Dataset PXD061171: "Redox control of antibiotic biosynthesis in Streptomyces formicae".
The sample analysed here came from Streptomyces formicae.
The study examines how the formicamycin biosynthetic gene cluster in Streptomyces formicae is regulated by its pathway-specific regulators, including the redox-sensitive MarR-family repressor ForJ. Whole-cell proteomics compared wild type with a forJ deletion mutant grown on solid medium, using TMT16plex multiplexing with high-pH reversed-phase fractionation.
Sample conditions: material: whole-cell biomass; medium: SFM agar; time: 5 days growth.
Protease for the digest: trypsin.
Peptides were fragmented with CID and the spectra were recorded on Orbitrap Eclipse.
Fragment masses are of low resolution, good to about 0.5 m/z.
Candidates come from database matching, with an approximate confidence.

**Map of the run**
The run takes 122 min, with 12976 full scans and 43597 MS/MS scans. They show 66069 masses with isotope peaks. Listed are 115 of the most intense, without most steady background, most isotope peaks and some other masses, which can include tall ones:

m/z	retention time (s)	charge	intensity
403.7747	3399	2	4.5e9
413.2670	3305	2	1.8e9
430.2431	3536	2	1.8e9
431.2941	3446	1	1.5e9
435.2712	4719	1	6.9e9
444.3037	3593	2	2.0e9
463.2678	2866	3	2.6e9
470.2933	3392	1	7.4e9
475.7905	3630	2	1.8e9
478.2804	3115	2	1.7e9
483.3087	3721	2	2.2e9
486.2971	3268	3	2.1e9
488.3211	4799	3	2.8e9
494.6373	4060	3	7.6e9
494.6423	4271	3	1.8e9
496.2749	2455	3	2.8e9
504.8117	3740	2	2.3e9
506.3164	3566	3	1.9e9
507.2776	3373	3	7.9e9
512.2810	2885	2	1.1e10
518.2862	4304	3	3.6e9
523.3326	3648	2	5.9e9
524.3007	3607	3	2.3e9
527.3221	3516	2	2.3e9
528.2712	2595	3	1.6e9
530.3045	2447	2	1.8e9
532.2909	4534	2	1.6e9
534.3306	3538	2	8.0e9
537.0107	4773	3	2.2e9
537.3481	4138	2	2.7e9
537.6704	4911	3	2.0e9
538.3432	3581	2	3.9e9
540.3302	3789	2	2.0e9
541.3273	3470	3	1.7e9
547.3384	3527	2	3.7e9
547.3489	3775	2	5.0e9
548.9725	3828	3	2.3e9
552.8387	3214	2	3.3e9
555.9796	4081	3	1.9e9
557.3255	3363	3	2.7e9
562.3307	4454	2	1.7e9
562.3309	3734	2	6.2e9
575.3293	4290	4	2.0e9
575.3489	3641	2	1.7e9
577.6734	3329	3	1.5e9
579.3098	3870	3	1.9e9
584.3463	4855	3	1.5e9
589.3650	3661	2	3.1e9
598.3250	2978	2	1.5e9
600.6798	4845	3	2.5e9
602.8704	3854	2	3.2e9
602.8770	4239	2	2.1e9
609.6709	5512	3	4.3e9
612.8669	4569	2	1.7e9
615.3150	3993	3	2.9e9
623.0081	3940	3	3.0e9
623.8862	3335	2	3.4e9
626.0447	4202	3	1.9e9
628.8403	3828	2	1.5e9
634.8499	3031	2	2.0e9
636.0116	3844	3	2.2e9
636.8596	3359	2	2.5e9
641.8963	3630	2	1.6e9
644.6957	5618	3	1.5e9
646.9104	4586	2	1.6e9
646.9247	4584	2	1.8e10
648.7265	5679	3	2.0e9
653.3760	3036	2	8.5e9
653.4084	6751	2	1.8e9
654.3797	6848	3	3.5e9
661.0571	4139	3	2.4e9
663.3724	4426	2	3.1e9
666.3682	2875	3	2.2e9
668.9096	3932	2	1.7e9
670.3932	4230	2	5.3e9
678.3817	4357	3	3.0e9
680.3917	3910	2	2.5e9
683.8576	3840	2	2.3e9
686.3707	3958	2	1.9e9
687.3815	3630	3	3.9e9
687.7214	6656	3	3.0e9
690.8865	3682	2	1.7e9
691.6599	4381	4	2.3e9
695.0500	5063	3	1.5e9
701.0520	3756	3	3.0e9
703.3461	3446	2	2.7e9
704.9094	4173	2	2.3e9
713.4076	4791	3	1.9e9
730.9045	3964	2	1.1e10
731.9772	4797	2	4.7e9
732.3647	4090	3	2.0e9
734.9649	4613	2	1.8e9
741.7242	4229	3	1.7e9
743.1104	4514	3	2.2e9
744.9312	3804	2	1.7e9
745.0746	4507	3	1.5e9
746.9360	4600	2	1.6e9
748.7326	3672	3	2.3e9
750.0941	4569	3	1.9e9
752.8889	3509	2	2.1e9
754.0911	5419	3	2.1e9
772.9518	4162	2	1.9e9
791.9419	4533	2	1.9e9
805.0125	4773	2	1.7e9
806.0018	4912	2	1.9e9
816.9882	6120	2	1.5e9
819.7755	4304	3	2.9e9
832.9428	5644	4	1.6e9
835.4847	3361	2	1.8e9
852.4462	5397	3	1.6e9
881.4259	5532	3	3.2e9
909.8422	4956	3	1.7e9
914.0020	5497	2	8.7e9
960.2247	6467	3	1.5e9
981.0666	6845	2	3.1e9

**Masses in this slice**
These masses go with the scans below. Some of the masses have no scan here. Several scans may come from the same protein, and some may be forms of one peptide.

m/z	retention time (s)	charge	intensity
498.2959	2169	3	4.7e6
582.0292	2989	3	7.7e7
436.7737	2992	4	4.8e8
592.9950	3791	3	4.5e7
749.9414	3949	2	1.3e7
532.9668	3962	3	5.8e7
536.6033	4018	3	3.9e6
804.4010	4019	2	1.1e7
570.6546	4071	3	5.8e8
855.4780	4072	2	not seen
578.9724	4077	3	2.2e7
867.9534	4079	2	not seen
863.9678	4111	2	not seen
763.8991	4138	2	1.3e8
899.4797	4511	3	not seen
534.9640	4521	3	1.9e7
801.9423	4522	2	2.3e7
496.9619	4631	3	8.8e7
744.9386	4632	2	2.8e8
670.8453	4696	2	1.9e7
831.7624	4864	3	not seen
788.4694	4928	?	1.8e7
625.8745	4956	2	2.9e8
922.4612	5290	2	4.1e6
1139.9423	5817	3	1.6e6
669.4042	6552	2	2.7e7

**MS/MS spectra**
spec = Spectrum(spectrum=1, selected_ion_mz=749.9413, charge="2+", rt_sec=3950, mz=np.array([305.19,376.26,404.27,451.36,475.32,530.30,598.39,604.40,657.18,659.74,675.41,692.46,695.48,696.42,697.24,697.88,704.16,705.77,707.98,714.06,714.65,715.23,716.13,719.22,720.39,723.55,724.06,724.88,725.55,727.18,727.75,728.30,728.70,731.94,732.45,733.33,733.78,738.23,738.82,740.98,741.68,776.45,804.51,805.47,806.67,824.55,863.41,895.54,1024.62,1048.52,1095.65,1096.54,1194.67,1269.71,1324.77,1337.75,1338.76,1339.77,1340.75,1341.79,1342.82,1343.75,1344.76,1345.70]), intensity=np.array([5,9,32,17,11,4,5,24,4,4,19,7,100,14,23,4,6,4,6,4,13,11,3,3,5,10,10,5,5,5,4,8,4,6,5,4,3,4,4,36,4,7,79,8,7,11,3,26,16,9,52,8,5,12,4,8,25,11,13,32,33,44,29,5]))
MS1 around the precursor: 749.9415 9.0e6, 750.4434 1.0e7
Annotated peaks: 451.36 is y1 +K[+304.2071], 598.39 is y2 +F, 695.48 is y3 +P, 824.55 is y4 +E, 895.54 is y5 +A, 1024.62 is y6 +E, 1095.65 is y7 +A, 404.27 is b1 +[+304.2071]-V, 475.32 is b2 +A, 604.40 is b3 +E, 675.41 is b4 +A, 804.51 is b5 +E, 1048.52 is b7 +PF, 376.26 is a1, 776.45 is a5, 740.98 is precursor-H2O 2+, 696.42 is y3 13C, 805.47 is b5 13C, 1096.54 is y7 13C
Possible sequences:
* [+304.2071]-VAEAEPFK[+304.2071] 0.99

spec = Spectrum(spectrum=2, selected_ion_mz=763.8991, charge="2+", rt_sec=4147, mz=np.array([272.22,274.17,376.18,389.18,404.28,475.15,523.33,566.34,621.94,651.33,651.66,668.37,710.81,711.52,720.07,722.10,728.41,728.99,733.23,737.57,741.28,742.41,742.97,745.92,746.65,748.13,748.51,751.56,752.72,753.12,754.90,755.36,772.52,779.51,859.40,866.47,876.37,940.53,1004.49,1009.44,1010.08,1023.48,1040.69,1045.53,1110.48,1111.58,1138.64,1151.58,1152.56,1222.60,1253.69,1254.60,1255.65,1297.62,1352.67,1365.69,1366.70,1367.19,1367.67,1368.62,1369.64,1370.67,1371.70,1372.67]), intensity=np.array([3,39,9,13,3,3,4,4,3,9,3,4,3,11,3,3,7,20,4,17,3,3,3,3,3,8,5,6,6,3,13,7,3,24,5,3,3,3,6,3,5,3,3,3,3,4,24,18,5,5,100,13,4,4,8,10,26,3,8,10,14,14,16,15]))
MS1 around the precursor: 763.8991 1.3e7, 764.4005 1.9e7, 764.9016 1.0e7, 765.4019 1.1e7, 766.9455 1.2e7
Annotated peaks: 274.17 is y2 +VR, 389.18 is y3 +D, 876.37 is y7, 1004.49 is y8 +Q, 1151.58 is y9 +F, 376.18 is b1 +[+304.2071]-A, 523.33 is b2 +F, 779.51 is b4 +QQ, 1023.48 is b6 +PF, 1138.64 is b7 +D, 1253.69 is b8 +D, 1352.67 is b9 +V, 751.56 is a4, 651.33 is y5 or b3, 754.90 is precursor-H2O 2+, 1152.56 is y9 13C, 1254.60 is b8 13C
Possible sequences:
* [+304.2071]-AFQQPFDDVR 0.99

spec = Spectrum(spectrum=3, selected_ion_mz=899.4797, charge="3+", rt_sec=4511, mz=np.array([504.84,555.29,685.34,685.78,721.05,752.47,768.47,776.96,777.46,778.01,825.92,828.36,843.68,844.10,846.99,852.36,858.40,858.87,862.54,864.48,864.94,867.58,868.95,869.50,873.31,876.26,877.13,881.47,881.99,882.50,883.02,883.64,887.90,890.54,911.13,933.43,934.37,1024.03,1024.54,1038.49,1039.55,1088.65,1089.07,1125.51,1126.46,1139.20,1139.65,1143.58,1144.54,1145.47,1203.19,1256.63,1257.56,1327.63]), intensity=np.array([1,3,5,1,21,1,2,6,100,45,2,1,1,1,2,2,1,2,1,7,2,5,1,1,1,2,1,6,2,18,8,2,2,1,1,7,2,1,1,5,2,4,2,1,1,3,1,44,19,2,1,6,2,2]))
Annotated peaks: 933.43 is y9, 1143.58 is y11 +PL, 1256.63 is y12 +L, 555.29 is b5 2+, 721.05 is b8 2+ +PYA, 777.46 is b9 2+ +L, 882.50 is b11 2+ +PL, 1088.65 is b15 2+, 1139.20 is b16 2+ +T, 934.37 is y9 13C, 1144.54 is y11 13C, 1257.56 is y12 13C
Possible sequences:
* [+304.2071]-K[+304.2071]AAETPYALPLGPEETQGES 0.99

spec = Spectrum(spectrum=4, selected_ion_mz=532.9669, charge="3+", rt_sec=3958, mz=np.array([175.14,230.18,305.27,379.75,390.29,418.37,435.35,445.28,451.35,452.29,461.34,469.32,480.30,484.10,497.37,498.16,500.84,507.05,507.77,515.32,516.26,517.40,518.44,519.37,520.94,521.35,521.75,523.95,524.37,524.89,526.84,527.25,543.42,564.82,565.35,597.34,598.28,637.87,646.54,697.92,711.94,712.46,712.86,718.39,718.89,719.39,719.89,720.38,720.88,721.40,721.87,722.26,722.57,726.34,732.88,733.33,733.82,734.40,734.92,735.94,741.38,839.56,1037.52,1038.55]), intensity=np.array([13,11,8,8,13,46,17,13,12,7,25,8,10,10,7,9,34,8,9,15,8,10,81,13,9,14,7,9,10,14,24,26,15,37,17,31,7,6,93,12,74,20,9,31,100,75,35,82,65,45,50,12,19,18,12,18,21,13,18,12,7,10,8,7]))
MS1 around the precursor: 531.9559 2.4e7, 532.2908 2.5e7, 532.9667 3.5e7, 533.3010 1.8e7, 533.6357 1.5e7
Annotated peaks: 175.14 is y1 +R, 469.32 is y3 +YM, 597.34 is y4 +Q, 726.34 is y5 +E, 839.56 is y6 +L, 1037.52 is y8 +PT, 461.34 is b1 +[+304.2071]-R, 379.75 is b4 2+ +VPT, 500.84 is b6 2+ +LE, 564.82 is b7 2+ +Q, 646.54 is b8 2+ +Y, 711.94 is b9 2+ +M, 543.42 is b2-NH3, 741.38 is b4-NH3, 527.25 is precursor-H2O 3+, 598.28 is y4 13C
Possible sequences:
* [+304.2071]-RVPTLEQYMR 0.99

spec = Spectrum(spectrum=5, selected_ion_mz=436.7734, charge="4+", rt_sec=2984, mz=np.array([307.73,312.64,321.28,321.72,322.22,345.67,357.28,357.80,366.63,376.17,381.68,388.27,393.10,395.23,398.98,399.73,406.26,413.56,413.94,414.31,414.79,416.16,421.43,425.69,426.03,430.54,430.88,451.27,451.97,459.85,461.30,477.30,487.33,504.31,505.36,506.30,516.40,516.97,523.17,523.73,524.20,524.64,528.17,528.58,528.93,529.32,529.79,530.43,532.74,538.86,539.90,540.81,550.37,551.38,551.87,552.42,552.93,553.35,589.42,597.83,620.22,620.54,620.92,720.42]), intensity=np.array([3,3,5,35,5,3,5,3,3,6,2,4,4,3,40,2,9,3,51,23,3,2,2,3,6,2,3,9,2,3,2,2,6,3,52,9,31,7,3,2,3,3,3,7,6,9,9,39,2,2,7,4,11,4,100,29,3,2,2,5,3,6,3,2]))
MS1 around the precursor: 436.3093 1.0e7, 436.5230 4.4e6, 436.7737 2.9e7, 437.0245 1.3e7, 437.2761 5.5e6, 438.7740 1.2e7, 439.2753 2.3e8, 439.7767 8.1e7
Annotated peaks: 451.27 is y1 +K[+304.2071], 550.37 is y2 +V, 516.40 is y6 2+, 551.87 is y7 2+ +A, 406.26 is b1 +[+304.2071]-T, 505.36 is b2 +V, 321.72 is b3 2+ +H, 413.94 is b5 2+ +AL, 398.98 is b8 3+ +RPD, 506.30 is b2 13C, 551.38 is y2 13C
Possible sequences:
* [+304.2071]-TVHALRPDVK[+304.2071] 0.99

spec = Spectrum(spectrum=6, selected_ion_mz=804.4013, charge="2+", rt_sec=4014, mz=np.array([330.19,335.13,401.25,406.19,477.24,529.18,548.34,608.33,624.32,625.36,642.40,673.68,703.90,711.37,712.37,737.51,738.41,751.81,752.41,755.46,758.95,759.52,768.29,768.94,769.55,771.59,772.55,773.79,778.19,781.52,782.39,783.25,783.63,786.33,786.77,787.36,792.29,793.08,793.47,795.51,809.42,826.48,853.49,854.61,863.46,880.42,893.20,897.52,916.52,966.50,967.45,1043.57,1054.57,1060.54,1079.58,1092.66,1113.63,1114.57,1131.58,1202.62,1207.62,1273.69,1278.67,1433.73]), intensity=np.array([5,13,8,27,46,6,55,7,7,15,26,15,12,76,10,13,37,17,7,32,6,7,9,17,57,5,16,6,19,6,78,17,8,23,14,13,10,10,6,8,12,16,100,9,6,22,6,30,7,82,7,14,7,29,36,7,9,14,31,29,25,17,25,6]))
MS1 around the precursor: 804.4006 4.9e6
Annotated peaks: 335.13 is y2 +C[+57.0215]R, 406.19 is y3 +A, 477.24 is y4 +A, 548.34 is y5 +A, 711.37 is y6 +Y, 782.39 is y7 +A, 853.49 is y8 +A, 966.50 is y9 +L, 1079.58 is y10 +L, 1207.62 is y11 +Q, 1278.67 is y12 +A, 703.90 is y13 2+ +Q, 330.19 is b3 +NSQ, 401.25 is b4 +A, 529.18 is b5 +Q, 642.40 is b6 +L, 755.46 is b7 +L, 826.48 is b8 +A, 897.52 is b9 +A, 1060.54 is b10 +Y, 1131.58 is b11 +A, 1202.62 is b12 +A, 1273.69 is b13 +A, 1433.73 is b14 +C[+57.0215], 624.32 is b6-H2O, 625.36 is b6-NH3, 737.51 is b7-H2O, 809.42 is b8-NH3, 880.42 is b9-NH3, 1043.57 is b10-NH3, 1113.63 is b11-H2O, 1114.57 is b11-NH3, 738.41 is b7-NH3 or y14-H2O 2+, 795.51 is precursor-H2O 2+, 712.37 is y6 13C, 783.25 is y7 13C, 854.61 is y8 13C, 967.45 is y9 13C
Possible sequences:
* NSQAQLLAAYAAAC[+57.0215]R 0.99

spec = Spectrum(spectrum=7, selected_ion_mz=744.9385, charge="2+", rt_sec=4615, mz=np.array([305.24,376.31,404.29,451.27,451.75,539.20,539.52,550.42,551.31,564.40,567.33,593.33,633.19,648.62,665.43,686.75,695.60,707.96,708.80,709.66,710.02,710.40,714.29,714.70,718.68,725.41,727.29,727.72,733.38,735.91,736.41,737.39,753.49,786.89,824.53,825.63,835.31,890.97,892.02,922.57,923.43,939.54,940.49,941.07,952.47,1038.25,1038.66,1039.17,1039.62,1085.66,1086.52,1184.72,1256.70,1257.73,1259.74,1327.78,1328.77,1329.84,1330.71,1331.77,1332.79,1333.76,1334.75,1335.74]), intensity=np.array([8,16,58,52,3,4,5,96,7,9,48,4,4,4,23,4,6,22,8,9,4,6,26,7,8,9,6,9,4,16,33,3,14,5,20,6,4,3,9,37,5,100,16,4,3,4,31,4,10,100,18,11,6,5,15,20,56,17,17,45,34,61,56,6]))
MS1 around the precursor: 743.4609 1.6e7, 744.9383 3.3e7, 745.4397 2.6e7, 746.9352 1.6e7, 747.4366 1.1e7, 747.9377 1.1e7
Annotated peaks: 451.27 is y1 +K[+304.2071], 550.42 is y2 +V, 665.43 is y3 +D, 922.57 is y5 +WA, 1085.66 is y6 +Y, 404.29 is b1 +[+304.2071]-V, 567.33 is b2 +Y, 753.49 is b3 +W, 824.53 is b4 +A, 939.54 is b5 +D, 1038.66 is b6 +V, 376.31 is a1, 539.52 is a2, 725.41 is a3, 735.91 is precursor-H2O 2+, 551.31 is y2 13C, 825.63 is b4 13C, 923.43 is y5 13C, 940.49 is b5 13C, 1086.52 is y6 13C
Possible sequences:
* [+304.2071]-VYWADVK[+304.2071] 0.99

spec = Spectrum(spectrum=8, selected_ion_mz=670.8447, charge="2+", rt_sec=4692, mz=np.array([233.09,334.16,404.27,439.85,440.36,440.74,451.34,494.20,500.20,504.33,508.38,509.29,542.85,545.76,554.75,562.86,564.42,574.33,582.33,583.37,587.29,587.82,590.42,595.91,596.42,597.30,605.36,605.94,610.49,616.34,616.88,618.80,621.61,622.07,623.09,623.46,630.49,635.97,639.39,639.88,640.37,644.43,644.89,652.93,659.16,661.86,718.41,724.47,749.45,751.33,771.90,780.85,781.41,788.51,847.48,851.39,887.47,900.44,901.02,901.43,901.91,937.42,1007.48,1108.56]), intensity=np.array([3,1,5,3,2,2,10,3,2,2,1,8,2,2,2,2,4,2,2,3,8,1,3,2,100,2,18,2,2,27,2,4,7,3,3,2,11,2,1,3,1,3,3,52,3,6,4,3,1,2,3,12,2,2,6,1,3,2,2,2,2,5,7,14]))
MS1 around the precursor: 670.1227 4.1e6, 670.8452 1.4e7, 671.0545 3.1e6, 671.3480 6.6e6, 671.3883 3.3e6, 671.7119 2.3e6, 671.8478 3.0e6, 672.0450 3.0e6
Annotated peaks: 233.09 is y2 +TL, 334.16 is y3 +T, 494.20 is y4 +C[+57.0215], 937.42 is y7 +WQE, 404.27 is b1 +[+304.2071]-V, 590.42 is b2 +W, 718.41 is b3 +Q, 847.48 is b4 +E, 1007.48 is b5 +C[+57.0215], 1108.56 is b6 +T, 605.36 is y5-H2O or b7 2+, 661.86 is precursor-H2O 2+
Possible sequences:
* [+304.2071]-VWQEC[+57.0215]TTL 0.99

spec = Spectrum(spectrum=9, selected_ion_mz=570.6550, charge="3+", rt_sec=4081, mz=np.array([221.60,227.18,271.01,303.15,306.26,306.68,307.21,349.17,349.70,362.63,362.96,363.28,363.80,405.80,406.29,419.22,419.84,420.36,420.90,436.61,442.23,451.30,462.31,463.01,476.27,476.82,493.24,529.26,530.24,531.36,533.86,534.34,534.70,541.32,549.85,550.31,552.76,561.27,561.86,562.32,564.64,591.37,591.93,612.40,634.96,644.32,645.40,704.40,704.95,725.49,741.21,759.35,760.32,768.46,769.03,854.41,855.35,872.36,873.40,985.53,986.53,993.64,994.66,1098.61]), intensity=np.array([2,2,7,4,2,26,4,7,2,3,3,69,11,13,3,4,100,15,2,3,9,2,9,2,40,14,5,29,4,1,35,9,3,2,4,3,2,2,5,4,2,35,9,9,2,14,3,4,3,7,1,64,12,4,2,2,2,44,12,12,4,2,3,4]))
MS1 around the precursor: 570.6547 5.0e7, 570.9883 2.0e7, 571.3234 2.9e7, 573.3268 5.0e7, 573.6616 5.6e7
Annotated peaks: 303.15 is y2 +QR, 529.26 is y4 +PE, 644.32 is y5 +D, 759.35 is y6 +D, 872.36 is y7 +L, 985.53 is y8 +L, 493.24 is y8 2+, 1098.61 is y9 +L, 549.85 is y9 2+, 442.23 is b1 +[+304.2071]-H, 541.32 is b2 +V, 612.40 is b3 +A, 306.68 is b3 2+, 725.49 is b4 +L, 363.28 is b4 2+, 419.84 is b5 2+ +L, 476.27 is b6 2+ +L, 533.86 is b7 2+ +D, 591.37 is b8 2+ +D, 704.40 is b10 2+ +PE, 768.46 is b11 2+ +Q, 854.41 is y7-H2O, 530.24 is y4 13C, 645.40 is y5 13C, 760.32 is y6 13C, 855.35 is y7-H2O 13C, 873.40 is y7 13C, 986.53 is y8 13C
Possible sequences:
* [+304.2071]-HVALLLDDPEQR 0.99

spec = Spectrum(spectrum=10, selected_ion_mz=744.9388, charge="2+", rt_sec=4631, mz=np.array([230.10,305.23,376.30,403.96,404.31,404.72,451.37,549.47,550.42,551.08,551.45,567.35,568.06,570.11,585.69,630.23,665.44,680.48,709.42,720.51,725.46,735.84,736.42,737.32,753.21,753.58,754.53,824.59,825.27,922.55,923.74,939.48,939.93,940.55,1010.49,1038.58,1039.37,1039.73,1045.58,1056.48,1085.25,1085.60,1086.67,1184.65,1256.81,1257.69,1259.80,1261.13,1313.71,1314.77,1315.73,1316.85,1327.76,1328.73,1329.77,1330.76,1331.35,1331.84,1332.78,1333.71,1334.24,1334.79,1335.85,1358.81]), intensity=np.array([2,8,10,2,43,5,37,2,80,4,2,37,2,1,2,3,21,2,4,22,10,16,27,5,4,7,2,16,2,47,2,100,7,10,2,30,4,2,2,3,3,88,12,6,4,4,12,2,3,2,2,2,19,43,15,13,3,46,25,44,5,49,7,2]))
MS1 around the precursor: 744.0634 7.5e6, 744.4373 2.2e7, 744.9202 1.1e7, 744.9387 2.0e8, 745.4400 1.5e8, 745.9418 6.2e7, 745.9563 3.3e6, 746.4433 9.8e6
Same precursor as scan 7 and at about the same time. The peaks in common include scan 7's b4, b5, b6, y1, y2, y3, y5 and y6.
Annotated peaks: 451.37 is y1 +K[+304.2071], 550.42 is y2 +V, 665.44 is y3 +D, 922.55 is y5 +WA, 1085.60 is y6 +Y, 404.31 is b1 +[+304.2071]-V, 567.35 is b2 +Y, 753.58 is b3 +W, 824.59 is b4 +A, 939.48 is b5 +D, 1038.58 is b6 +V, 376.30 is a1, 725.46 is a3, 735.84 is precursor-H2O 2+, 754.53 is b3 13C, 923.74 is y5 13C, 1086.67 is y6 13C
Possible sequences:
* [+304.2071]-VYWADVK[+304.2071] 0.99

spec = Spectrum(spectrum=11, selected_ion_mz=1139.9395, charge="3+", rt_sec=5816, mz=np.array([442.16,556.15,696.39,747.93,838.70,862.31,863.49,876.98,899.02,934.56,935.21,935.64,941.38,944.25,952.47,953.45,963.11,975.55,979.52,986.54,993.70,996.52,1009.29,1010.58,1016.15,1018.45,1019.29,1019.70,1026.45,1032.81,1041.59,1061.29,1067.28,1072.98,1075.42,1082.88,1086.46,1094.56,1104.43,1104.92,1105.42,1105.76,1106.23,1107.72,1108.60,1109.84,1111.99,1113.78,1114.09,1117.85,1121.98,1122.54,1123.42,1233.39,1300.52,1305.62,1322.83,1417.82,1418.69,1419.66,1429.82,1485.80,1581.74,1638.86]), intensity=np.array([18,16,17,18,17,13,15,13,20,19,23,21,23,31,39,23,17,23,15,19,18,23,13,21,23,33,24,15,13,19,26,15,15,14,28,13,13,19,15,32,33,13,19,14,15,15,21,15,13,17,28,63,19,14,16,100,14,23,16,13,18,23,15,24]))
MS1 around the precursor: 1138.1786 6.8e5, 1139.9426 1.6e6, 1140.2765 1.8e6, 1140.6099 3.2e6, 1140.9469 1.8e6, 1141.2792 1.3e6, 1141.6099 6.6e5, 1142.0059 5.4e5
Annotated peaks: none made
Possible sequences: no peptide assigned

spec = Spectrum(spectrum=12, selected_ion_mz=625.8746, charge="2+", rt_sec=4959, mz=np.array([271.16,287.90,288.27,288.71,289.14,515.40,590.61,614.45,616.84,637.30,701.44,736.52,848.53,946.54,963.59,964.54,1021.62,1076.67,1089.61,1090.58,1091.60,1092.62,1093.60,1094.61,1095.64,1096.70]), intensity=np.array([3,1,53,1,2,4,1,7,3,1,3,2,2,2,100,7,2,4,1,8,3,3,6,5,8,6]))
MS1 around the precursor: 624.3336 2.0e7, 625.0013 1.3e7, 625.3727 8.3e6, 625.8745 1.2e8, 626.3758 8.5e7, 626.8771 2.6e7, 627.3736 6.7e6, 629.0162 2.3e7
Annotated peaks: 288.27 is y2 +LR, 515.40 is b2 +[+304.2071]-PI, 614.45 is b3 +V, 701.44 is b4 +S, 848.53 is b5 +F, 963.59 is b6 +D, 1076.67 is b7 +L, 271.16 is y2-NH3, 946.54 is b6-NH3, 616.84 is precursor-H2O 2+, 964.54 is b6 13C
Possible sequences:
* [+304.2071]-PIVSFDLR 0.99

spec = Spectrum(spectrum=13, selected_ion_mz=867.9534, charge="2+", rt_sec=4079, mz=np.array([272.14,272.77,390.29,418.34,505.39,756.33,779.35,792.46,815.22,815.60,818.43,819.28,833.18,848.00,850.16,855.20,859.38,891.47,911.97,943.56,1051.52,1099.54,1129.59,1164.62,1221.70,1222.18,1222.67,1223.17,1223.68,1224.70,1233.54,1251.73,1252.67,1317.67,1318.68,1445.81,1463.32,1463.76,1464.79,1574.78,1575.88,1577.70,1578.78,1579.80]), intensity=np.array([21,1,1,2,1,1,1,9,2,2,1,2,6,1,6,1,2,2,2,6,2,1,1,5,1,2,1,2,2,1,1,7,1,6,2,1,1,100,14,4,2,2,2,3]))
Annotated peaks: 272.14 is y2 +PR, 943.56 is y8, 1317.67 is y12, 418.34 is b1 +[+304.2071]-L, 505.39 is b2 +S, 792.46 is b5 +TAD, 891.47 is b6 +V, 1051.52 is b7 +C[+57.0215], 1164.62 is b8 +L, 1251.73 is b9 +S, 1463.76 is b11 +PD, 1252.67 is b9 13C, 1318.68 is y12 13C, 1464.79 is b11 13C
Possible sequences:
* [+304.2071]-LSTADVC[+57.0215]LSPDPR 0.99

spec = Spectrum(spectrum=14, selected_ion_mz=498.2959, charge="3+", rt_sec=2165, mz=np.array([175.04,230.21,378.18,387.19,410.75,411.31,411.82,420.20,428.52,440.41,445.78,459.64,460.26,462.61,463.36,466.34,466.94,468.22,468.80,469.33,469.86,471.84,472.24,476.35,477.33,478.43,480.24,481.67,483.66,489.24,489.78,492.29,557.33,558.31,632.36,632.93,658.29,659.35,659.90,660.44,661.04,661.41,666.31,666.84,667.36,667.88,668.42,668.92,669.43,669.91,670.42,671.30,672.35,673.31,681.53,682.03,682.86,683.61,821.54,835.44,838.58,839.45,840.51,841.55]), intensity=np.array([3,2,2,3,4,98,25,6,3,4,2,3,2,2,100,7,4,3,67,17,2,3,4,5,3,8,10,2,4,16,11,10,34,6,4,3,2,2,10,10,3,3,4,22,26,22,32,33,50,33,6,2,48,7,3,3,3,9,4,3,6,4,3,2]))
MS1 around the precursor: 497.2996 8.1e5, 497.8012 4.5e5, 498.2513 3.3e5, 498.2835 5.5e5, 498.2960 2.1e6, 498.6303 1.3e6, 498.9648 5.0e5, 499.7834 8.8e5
Annotated peaks: 175.04 is y1 +R, 821.54 is y4 +TLK[+304.2071], 411.31 is y4 2+, 468.80 is y5 2+ +D, 557.33 is b2 +[+304.2071]-HD, 672.35 is b3 +D, 387.19 is b4 2+ +T, 659.90 is b6 2+ +LK[+304.2071], 492.29 is precursor-H2O 3+, 558.31 is b2 13C, 673.31 is b3 13C
Possible sequences:
* [+304.2071]-HDDTLK[+304.2071]R 0.85
* another sequence or form 0.15

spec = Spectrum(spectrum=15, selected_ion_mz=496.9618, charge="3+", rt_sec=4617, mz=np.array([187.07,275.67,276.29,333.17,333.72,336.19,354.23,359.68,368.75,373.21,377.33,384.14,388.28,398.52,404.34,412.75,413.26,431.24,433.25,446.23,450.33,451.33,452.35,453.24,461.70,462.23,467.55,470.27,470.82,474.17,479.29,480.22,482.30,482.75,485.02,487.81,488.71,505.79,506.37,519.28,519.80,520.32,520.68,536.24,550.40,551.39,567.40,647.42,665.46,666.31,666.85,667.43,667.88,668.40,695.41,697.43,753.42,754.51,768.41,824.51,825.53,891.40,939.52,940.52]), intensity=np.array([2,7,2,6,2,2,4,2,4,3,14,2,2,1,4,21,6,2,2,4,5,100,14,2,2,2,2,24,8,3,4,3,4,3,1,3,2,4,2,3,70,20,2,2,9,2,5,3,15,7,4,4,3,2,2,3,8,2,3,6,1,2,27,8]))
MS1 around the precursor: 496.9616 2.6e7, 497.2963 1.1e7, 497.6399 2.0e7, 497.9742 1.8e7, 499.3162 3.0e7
Same neutral mass as scan 10, at another charge and at about the same time. Recurring here: that scan's b1, b2, b3, b4, b5, y1, y2 and y3.
Annotated peaks: 451.33 is y1 +K[+304.2071], 550.40 is y2 +V, 665.46 is y3 +D, 368.75 is y4 2+ +A, 404.34 is b1 +[+304.2071]-V, 567.40 is b2 +Y, 753.42 is b3 +W, 377.33 is b3 2+, 824.51 is b4 +A, 412.75 is b4 2+, 939.52 is b5 +D, 470.27 is b5 2+, 519.80 is b6 2+ +V, 647.42 is y3-H2O, 452.35 is y1 13C, 551.39 is y2 13C, 666.31 is y3 13C, 754.51 is b3 13C, 825.53 is b4 13C, 940.52 is b5 13C
Possible sequences:
* [+304.2071]-VYWADVK[+304.2071] 0.99

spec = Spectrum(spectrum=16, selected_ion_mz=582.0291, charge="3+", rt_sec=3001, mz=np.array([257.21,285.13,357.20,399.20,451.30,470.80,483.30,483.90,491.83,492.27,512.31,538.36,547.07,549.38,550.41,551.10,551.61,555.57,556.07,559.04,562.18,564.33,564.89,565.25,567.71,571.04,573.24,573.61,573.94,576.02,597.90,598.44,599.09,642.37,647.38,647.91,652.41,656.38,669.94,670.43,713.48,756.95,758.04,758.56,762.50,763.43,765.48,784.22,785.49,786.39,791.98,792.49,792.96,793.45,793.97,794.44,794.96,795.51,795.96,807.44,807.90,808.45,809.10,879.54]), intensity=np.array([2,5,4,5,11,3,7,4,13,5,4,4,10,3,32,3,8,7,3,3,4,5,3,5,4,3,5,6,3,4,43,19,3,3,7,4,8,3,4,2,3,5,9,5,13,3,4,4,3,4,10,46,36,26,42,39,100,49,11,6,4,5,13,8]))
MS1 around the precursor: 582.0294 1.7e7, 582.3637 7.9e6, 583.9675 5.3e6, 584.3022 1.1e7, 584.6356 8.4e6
Annotated peaks: 451.30 is y1 +K[+304.2071], 550.41 is y2 +V, 762.50 is y4 +PD, 669.94 is y9 2+, 642.37 is b3 +[+304.2071]-TVH, 713.48 is b4 +A, 491.83 is b6 2+ +LR, 597.90 is b8 2+ +PD, 763.43 is y4 13C
Possible sequences:
* [+304.2071]-TVHALRPDVK[+304.2071] 0.99

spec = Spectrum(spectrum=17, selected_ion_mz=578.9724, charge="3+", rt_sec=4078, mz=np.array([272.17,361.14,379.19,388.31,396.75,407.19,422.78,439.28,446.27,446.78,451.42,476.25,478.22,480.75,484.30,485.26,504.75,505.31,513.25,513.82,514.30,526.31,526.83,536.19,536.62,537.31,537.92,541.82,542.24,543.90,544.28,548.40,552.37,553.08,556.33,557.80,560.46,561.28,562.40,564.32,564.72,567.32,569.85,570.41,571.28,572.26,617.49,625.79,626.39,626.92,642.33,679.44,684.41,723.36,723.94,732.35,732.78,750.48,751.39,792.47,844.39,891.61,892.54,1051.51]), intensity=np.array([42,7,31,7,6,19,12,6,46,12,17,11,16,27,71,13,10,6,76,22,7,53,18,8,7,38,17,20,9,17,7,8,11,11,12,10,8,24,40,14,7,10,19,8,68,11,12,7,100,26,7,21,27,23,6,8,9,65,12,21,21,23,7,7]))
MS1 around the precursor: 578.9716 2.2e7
The same neutral mass as scan 13, in a different charge state and at about the same time. Shared peaks include that scan's b2, b5, b6, b7 and y2.
Annotated peaks: 272.17 is y2 +PR, 484.30 is y4 +PD, 571.28 is y5 +S, 684.41 is y6 +L, 844.39 is y7 +C[+57.0215], 422.78 is y7 2+, 505.31 is b2 +[+304.2071]-LS, 792.47 is b5 +TAD, 396.75 is b5 2+, 891.61 is b6 +V, 446.27 is b6 2+, 1051.51 is b7 +C[+57.0215], 526.31 is b7 2+, 626.39 is b9 2+ +LS, 732.35 is b11 2+ +PD, 556.33 is y10-H2O 2+, 617.49 is b9-H2O 2+, 723.36 is b11-H2O 2+, 485.26 is y4 13C, 572.26 is y5 13C, 892.54 is b6 13C
Possible sequences:
* [+304.2071]-LSTADVC[+57.0215]LSPDPR 0.99

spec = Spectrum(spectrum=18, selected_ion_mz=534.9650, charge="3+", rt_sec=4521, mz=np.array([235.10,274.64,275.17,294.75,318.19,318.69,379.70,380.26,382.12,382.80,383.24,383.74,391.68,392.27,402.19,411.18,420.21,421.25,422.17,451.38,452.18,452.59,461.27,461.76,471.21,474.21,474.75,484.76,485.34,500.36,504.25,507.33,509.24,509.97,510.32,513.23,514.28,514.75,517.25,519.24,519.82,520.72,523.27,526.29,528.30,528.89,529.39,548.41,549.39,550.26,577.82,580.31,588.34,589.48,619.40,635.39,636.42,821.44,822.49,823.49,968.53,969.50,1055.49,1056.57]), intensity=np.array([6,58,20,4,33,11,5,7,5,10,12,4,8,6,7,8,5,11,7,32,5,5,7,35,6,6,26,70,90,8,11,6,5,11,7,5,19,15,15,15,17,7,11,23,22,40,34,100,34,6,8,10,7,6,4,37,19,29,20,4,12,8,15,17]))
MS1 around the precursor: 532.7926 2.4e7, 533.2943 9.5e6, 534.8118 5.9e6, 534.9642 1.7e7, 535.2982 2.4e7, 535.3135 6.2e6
Annotated peaks: 451.38 is y1 +K[+304.2071], 548.41 is y2 +P, 391.68 is y4 2+ +FS, 420.21 is b1 +[+304.2071]-D, 318.19 is b4 2+ +AGS, 821.44 is b5 +W, 411.18 is b5 2+, 382.80 is y4-H2O 2+, 402.19 is b5-H2O 2+, 274.64 is y2 2+ or b3 2+, 484.76 is y5 2+ or b6 2+, 519.24 is b7-H2O 2+ or y6-H2O 2+, 528.30 is y6 2+ or b7 2+, 635.39 is y3 or b4, 968.53 is b6 or y5, 1055.49 is b7 or y6, 549.39 is y2 13C
Possible sequences:
* [+304.2071]-DAGSWFSPK[+304.2071] 0.99

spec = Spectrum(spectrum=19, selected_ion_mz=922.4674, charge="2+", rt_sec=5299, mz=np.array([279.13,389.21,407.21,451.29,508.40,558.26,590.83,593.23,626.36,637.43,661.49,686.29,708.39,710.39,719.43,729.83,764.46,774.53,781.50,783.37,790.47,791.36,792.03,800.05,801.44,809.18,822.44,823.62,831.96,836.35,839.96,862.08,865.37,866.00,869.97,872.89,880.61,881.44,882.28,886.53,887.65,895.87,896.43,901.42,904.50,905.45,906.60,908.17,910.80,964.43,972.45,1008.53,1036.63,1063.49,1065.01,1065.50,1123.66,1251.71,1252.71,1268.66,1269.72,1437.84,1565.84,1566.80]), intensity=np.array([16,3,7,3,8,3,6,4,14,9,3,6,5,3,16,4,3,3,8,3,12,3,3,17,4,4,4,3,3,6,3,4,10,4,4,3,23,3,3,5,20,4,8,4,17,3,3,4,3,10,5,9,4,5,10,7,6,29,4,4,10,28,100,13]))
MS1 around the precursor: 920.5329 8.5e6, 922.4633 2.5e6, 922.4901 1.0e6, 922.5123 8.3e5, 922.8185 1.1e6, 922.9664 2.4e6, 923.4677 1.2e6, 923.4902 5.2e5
Annotated peaks: none made
Possible sequences: no peptide assigned

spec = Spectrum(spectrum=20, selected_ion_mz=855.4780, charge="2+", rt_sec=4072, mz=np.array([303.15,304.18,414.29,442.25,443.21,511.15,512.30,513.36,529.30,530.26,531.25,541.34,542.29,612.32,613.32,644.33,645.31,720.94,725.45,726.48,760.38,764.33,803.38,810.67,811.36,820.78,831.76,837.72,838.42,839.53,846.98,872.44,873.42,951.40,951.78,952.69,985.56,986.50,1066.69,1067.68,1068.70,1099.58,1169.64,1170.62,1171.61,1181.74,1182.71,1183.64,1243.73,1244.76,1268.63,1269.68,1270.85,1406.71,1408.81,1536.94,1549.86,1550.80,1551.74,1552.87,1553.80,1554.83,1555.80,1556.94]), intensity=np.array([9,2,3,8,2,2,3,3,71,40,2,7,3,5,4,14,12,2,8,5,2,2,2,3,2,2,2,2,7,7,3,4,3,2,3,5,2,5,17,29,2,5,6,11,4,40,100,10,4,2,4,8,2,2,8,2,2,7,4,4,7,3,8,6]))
Same neutral mass as scan 9, in a different charge state and at about the same time. Recurring here: scan 9's b2, b3, b4, y2, y4, y5, y7 and y8.
Annotated peaks: 303.15 is y2 +QR, 529.30 is y4 +PE, 644.33 is y5 +D, 872.44 is y7 +LD, 985.56 is y8 +L, 1169.64 is y10 +AL, 1268.63 is y11 +V, 442.25 is b1 +[+304.2071]-H, 541.34 is b2 +V, 612.32 is b3 +A, 725.45 is b4 +L, 838.42 is b5 +L, 1066.69 is b7 +LD, 1181.74 is b8 +D, 512.30 is y4-NH3, 810.67 is a5, 443.21 is b1 13C, 542.29 is b2 13C, 726.48 is b4 13C
Possible sequences:
* [+304.2071]-HVALLLDDPEQR 0.99

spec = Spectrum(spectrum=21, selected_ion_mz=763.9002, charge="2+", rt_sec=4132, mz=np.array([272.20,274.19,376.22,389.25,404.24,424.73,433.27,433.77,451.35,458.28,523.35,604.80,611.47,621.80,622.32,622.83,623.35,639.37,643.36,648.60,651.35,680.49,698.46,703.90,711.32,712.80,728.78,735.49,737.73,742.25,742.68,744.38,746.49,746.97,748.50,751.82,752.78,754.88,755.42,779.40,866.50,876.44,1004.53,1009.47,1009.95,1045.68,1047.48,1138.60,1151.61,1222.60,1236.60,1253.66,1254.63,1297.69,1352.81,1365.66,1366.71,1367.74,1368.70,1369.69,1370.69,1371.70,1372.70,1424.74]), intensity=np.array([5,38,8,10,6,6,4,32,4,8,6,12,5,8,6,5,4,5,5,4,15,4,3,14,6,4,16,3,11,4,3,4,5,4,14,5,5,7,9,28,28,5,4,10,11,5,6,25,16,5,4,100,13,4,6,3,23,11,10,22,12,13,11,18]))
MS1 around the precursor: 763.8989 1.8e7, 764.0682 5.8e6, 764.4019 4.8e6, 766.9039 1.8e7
Same precursor as scan 2 and at about the same time. The peaks in common include scan 2's b4, b7, b8, b9, y2, y3, y8 and y9.
Annotated peaks: 274.19 is y2 +VR, 389.25 is y3 +D, 748.50 is y6 +PFD, 1004.53 is y8 +QQ, 1151.61 is y9 +F, 376.22 is b1 +[+304.2071]-A, 523.35 is b2 +F, 779.40 is b4 +QQ, 1138.60 is b7 +PFD, 1253.66 is b8 +D, 1352.81 is b9 +V, 1236.60 is b8-NH3, 651.35 is y5 or b3, 754.88 is precursor-H2O 2+, 1254.63 is b8 13C
Possible sequences:
* [+304.2071]-AFQQPFDDVR 0.99

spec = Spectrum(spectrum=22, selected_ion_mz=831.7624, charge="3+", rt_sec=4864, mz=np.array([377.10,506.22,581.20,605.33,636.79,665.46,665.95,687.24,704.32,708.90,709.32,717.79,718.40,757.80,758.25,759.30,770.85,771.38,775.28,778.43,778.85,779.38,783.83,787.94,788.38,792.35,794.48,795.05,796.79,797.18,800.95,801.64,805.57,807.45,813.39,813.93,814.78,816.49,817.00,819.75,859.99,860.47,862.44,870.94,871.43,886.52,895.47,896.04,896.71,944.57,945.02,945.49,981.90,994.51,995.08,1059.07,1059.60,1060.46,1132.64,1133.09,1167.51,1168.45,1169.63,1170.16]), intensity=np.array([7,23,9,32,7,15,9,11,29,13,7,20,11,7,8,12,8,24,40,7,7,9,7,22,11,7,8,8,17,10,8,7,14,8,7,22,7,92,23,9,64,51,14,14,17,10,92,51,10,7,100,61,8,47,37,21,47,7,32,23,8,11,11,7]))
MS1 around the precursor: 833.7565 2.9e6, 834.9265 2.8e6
Annotated peaks: none made
Possible sequences: not identified

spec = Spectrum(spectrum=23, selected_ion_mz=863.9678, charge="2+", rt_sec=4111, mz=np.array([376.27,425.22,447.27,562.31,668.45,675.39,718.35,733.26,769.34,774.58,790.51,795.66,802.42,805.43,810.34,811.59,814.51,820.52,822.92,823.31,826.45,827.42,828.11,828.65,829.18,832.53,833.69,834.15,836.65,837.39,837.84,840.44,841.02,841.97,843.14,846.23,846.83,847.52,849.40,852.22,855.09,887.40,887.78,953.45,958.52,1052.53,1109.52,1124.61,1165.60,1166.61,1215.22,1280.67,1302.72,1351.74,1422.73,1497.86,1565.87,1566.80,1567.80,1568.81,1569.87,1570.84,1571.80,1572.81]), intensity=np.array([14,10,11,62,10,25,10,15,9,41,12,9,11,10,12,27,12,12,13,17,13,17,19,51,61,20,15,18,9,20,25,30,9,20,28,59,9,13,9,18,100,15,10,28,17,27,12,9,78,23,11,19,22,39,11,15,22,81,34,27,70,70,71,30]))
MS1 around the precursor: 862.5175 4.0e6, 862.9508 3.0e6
Annotated peaks: 425.22 is y3 +SYR, 769.34 is y6 +TNE, 840.44 is y7 +A, 953.45 is y8 +I, 1052.53 is y9 +V, 1165.60 is y10 +I, 1280.67 is y11 +D, 1351.74 is y12 +A, 376.27 is b1 +[+304.2071]-A, 447.27 is b2 +A, 562.31 is b3 +D, 675.39 is b4 +I, 774.58 is b5 +V, 887.40 is b6 +I, 958.52 is b7 +A, 1302.72 is b10 +TNE, 823.31 is y7-NH3, 855.09 is precursor-H2O 2+, 1166.61 is y10 13C
Possible sequences:
* [+304.2071]-AADIVIATNESYR 0.99

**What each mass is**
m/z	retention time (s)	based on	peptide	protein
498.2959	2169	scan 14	[+304.2071]-HDDTLK[+304.2071]R	Glycerophosphoryl diester phosphodiesterase (A0A291Q610)
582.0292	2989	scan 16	[+304.2071]-TVHALRPDVK[+304.2071]	Glycerophosphoryl diester phosphodiesterase (A0A291Q610)
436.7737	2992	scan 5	[+304.2071]-TVHALRPDVK[+304.2071]	Glycerophosphoryl diester phosphodiesterase (A0A291Q610)
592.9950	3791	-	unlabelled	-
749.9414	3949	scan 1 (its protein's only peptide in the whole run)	[+304.2071]-VAEAEPFK[+304.2071]	Choline dehydrogenase (A0A291QE08) (rests on one peptide)
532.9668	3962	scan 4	[+304.2071]-RVPTLEQYMR	Glycerophosphoryl diester phosphodiesterase (A0A291Q610)
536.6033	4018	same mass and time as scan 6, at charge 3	NSQAQLLAAYAAAC[+57.0215]R	D-inositol 3-phosphate glycosyltransferase (A0A291Q0Y9)
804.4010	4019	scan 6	NSQAQLLAAYAAAC[+57.0215]R	D-inositol 3-phosphate glycosyltransferase (A0A291Q0Y9)
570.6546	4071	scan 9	[+304.2071]-HVALLLDDPEQR	D-inositol 3-phosphate glycosyltransferase (A0A291Q0Y9)
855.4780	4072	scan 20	[+304.2071]-HVALLLDDPEQR	D-inositol 3-phosphate glycosyltransferase (A0A291Q0Y9)
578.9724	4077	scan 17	[+304.2071]-LSTADVC[+57.0215]LSPDPR	D-inositol 3-phosphate glycosyltransferase (A0A291Q0Y9)
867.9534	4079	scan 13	[+304.2071]-LSTADVC[+57.0215]LSPDPR	D-inositol 3-phosphate glycosyltransferase (A0A291Q0Y9)
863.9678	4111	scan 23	[+304.2071]-AADIVIATNESYR	D-inositol 3-phosphate glycosyltransferase (A0A291Q0Y9)
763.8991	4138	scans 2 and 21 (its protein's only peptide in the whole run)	[+304.2071]-AFQQPFDDVR	ung (rests on one peptide)
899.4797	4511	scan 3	[+304.2071]-K[+304.2071]AAETPYALPLGPEETQGES	Putative secreted solute-binding protein (A0A291QI87)
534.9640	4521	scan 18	[+304.2071]-DAGSWFSPK[+304.2071]	Glycerophosphoryl diester phosphodiesterase (A0A291Q610)
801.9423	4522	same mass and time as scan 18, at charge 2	[+304.2071]-DAGSWFSPK[+304.2071]	Glycerophosphoryl diester phosphodiesterase (A0A291Q610)
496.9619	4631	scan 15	[+304.2071]-VYWADVK[+304.2071]	Putative secreted solute-binding protein (A0A291QI87)
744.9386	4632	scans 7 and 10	[+304.2071]-VYWADVK[+304.2071]	Putative secreted solute-binding protein (A0A291QI87)
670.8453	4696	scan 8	[+304.2071]-VWQEC[+57.0215]TTL	D-inositol 3-phosphate glycosyltransferase (A0A291Q0Y9)
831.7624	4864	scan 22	unlabelled	-
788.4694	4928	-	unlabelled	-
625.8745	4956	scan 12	[+304.2071]-PIVSFDLR	D-inositol 3-phosphate glycosyltransferase (A0A291Q0Y9)
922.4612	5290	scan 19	unlabelled	-
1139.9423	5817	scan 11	unlabelled	-
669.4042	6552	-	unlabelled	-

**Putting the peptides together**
- Scans 3, 7, 10 and 15: 2 peptides of Putative secreted solute-binding protein (KY5_6176, A0A291QI87). These scans cover residues 51-57 and 184-203 of its 420 residues.
- Scans 4, 5, 14, 16 and 18: 4 peptides of Glycerophosphoryl diester phosphodiesterase (KY5_1899, A0A291Q610). These scans cover residues 89-95, 123-131, 136-145 and 202-211 of its 298 residues.
- Scans 6, 8, 9, 12, 13, 17, 20 and 23: 6 peptides of D-inositol 3-phosphate glycosyltransferase (KY5_0165c, A0A291Q0Y9). These scans cover residues 30-37, 166-178, 294-306, 327-334, 358-369 and 388-402 of its 421 residues.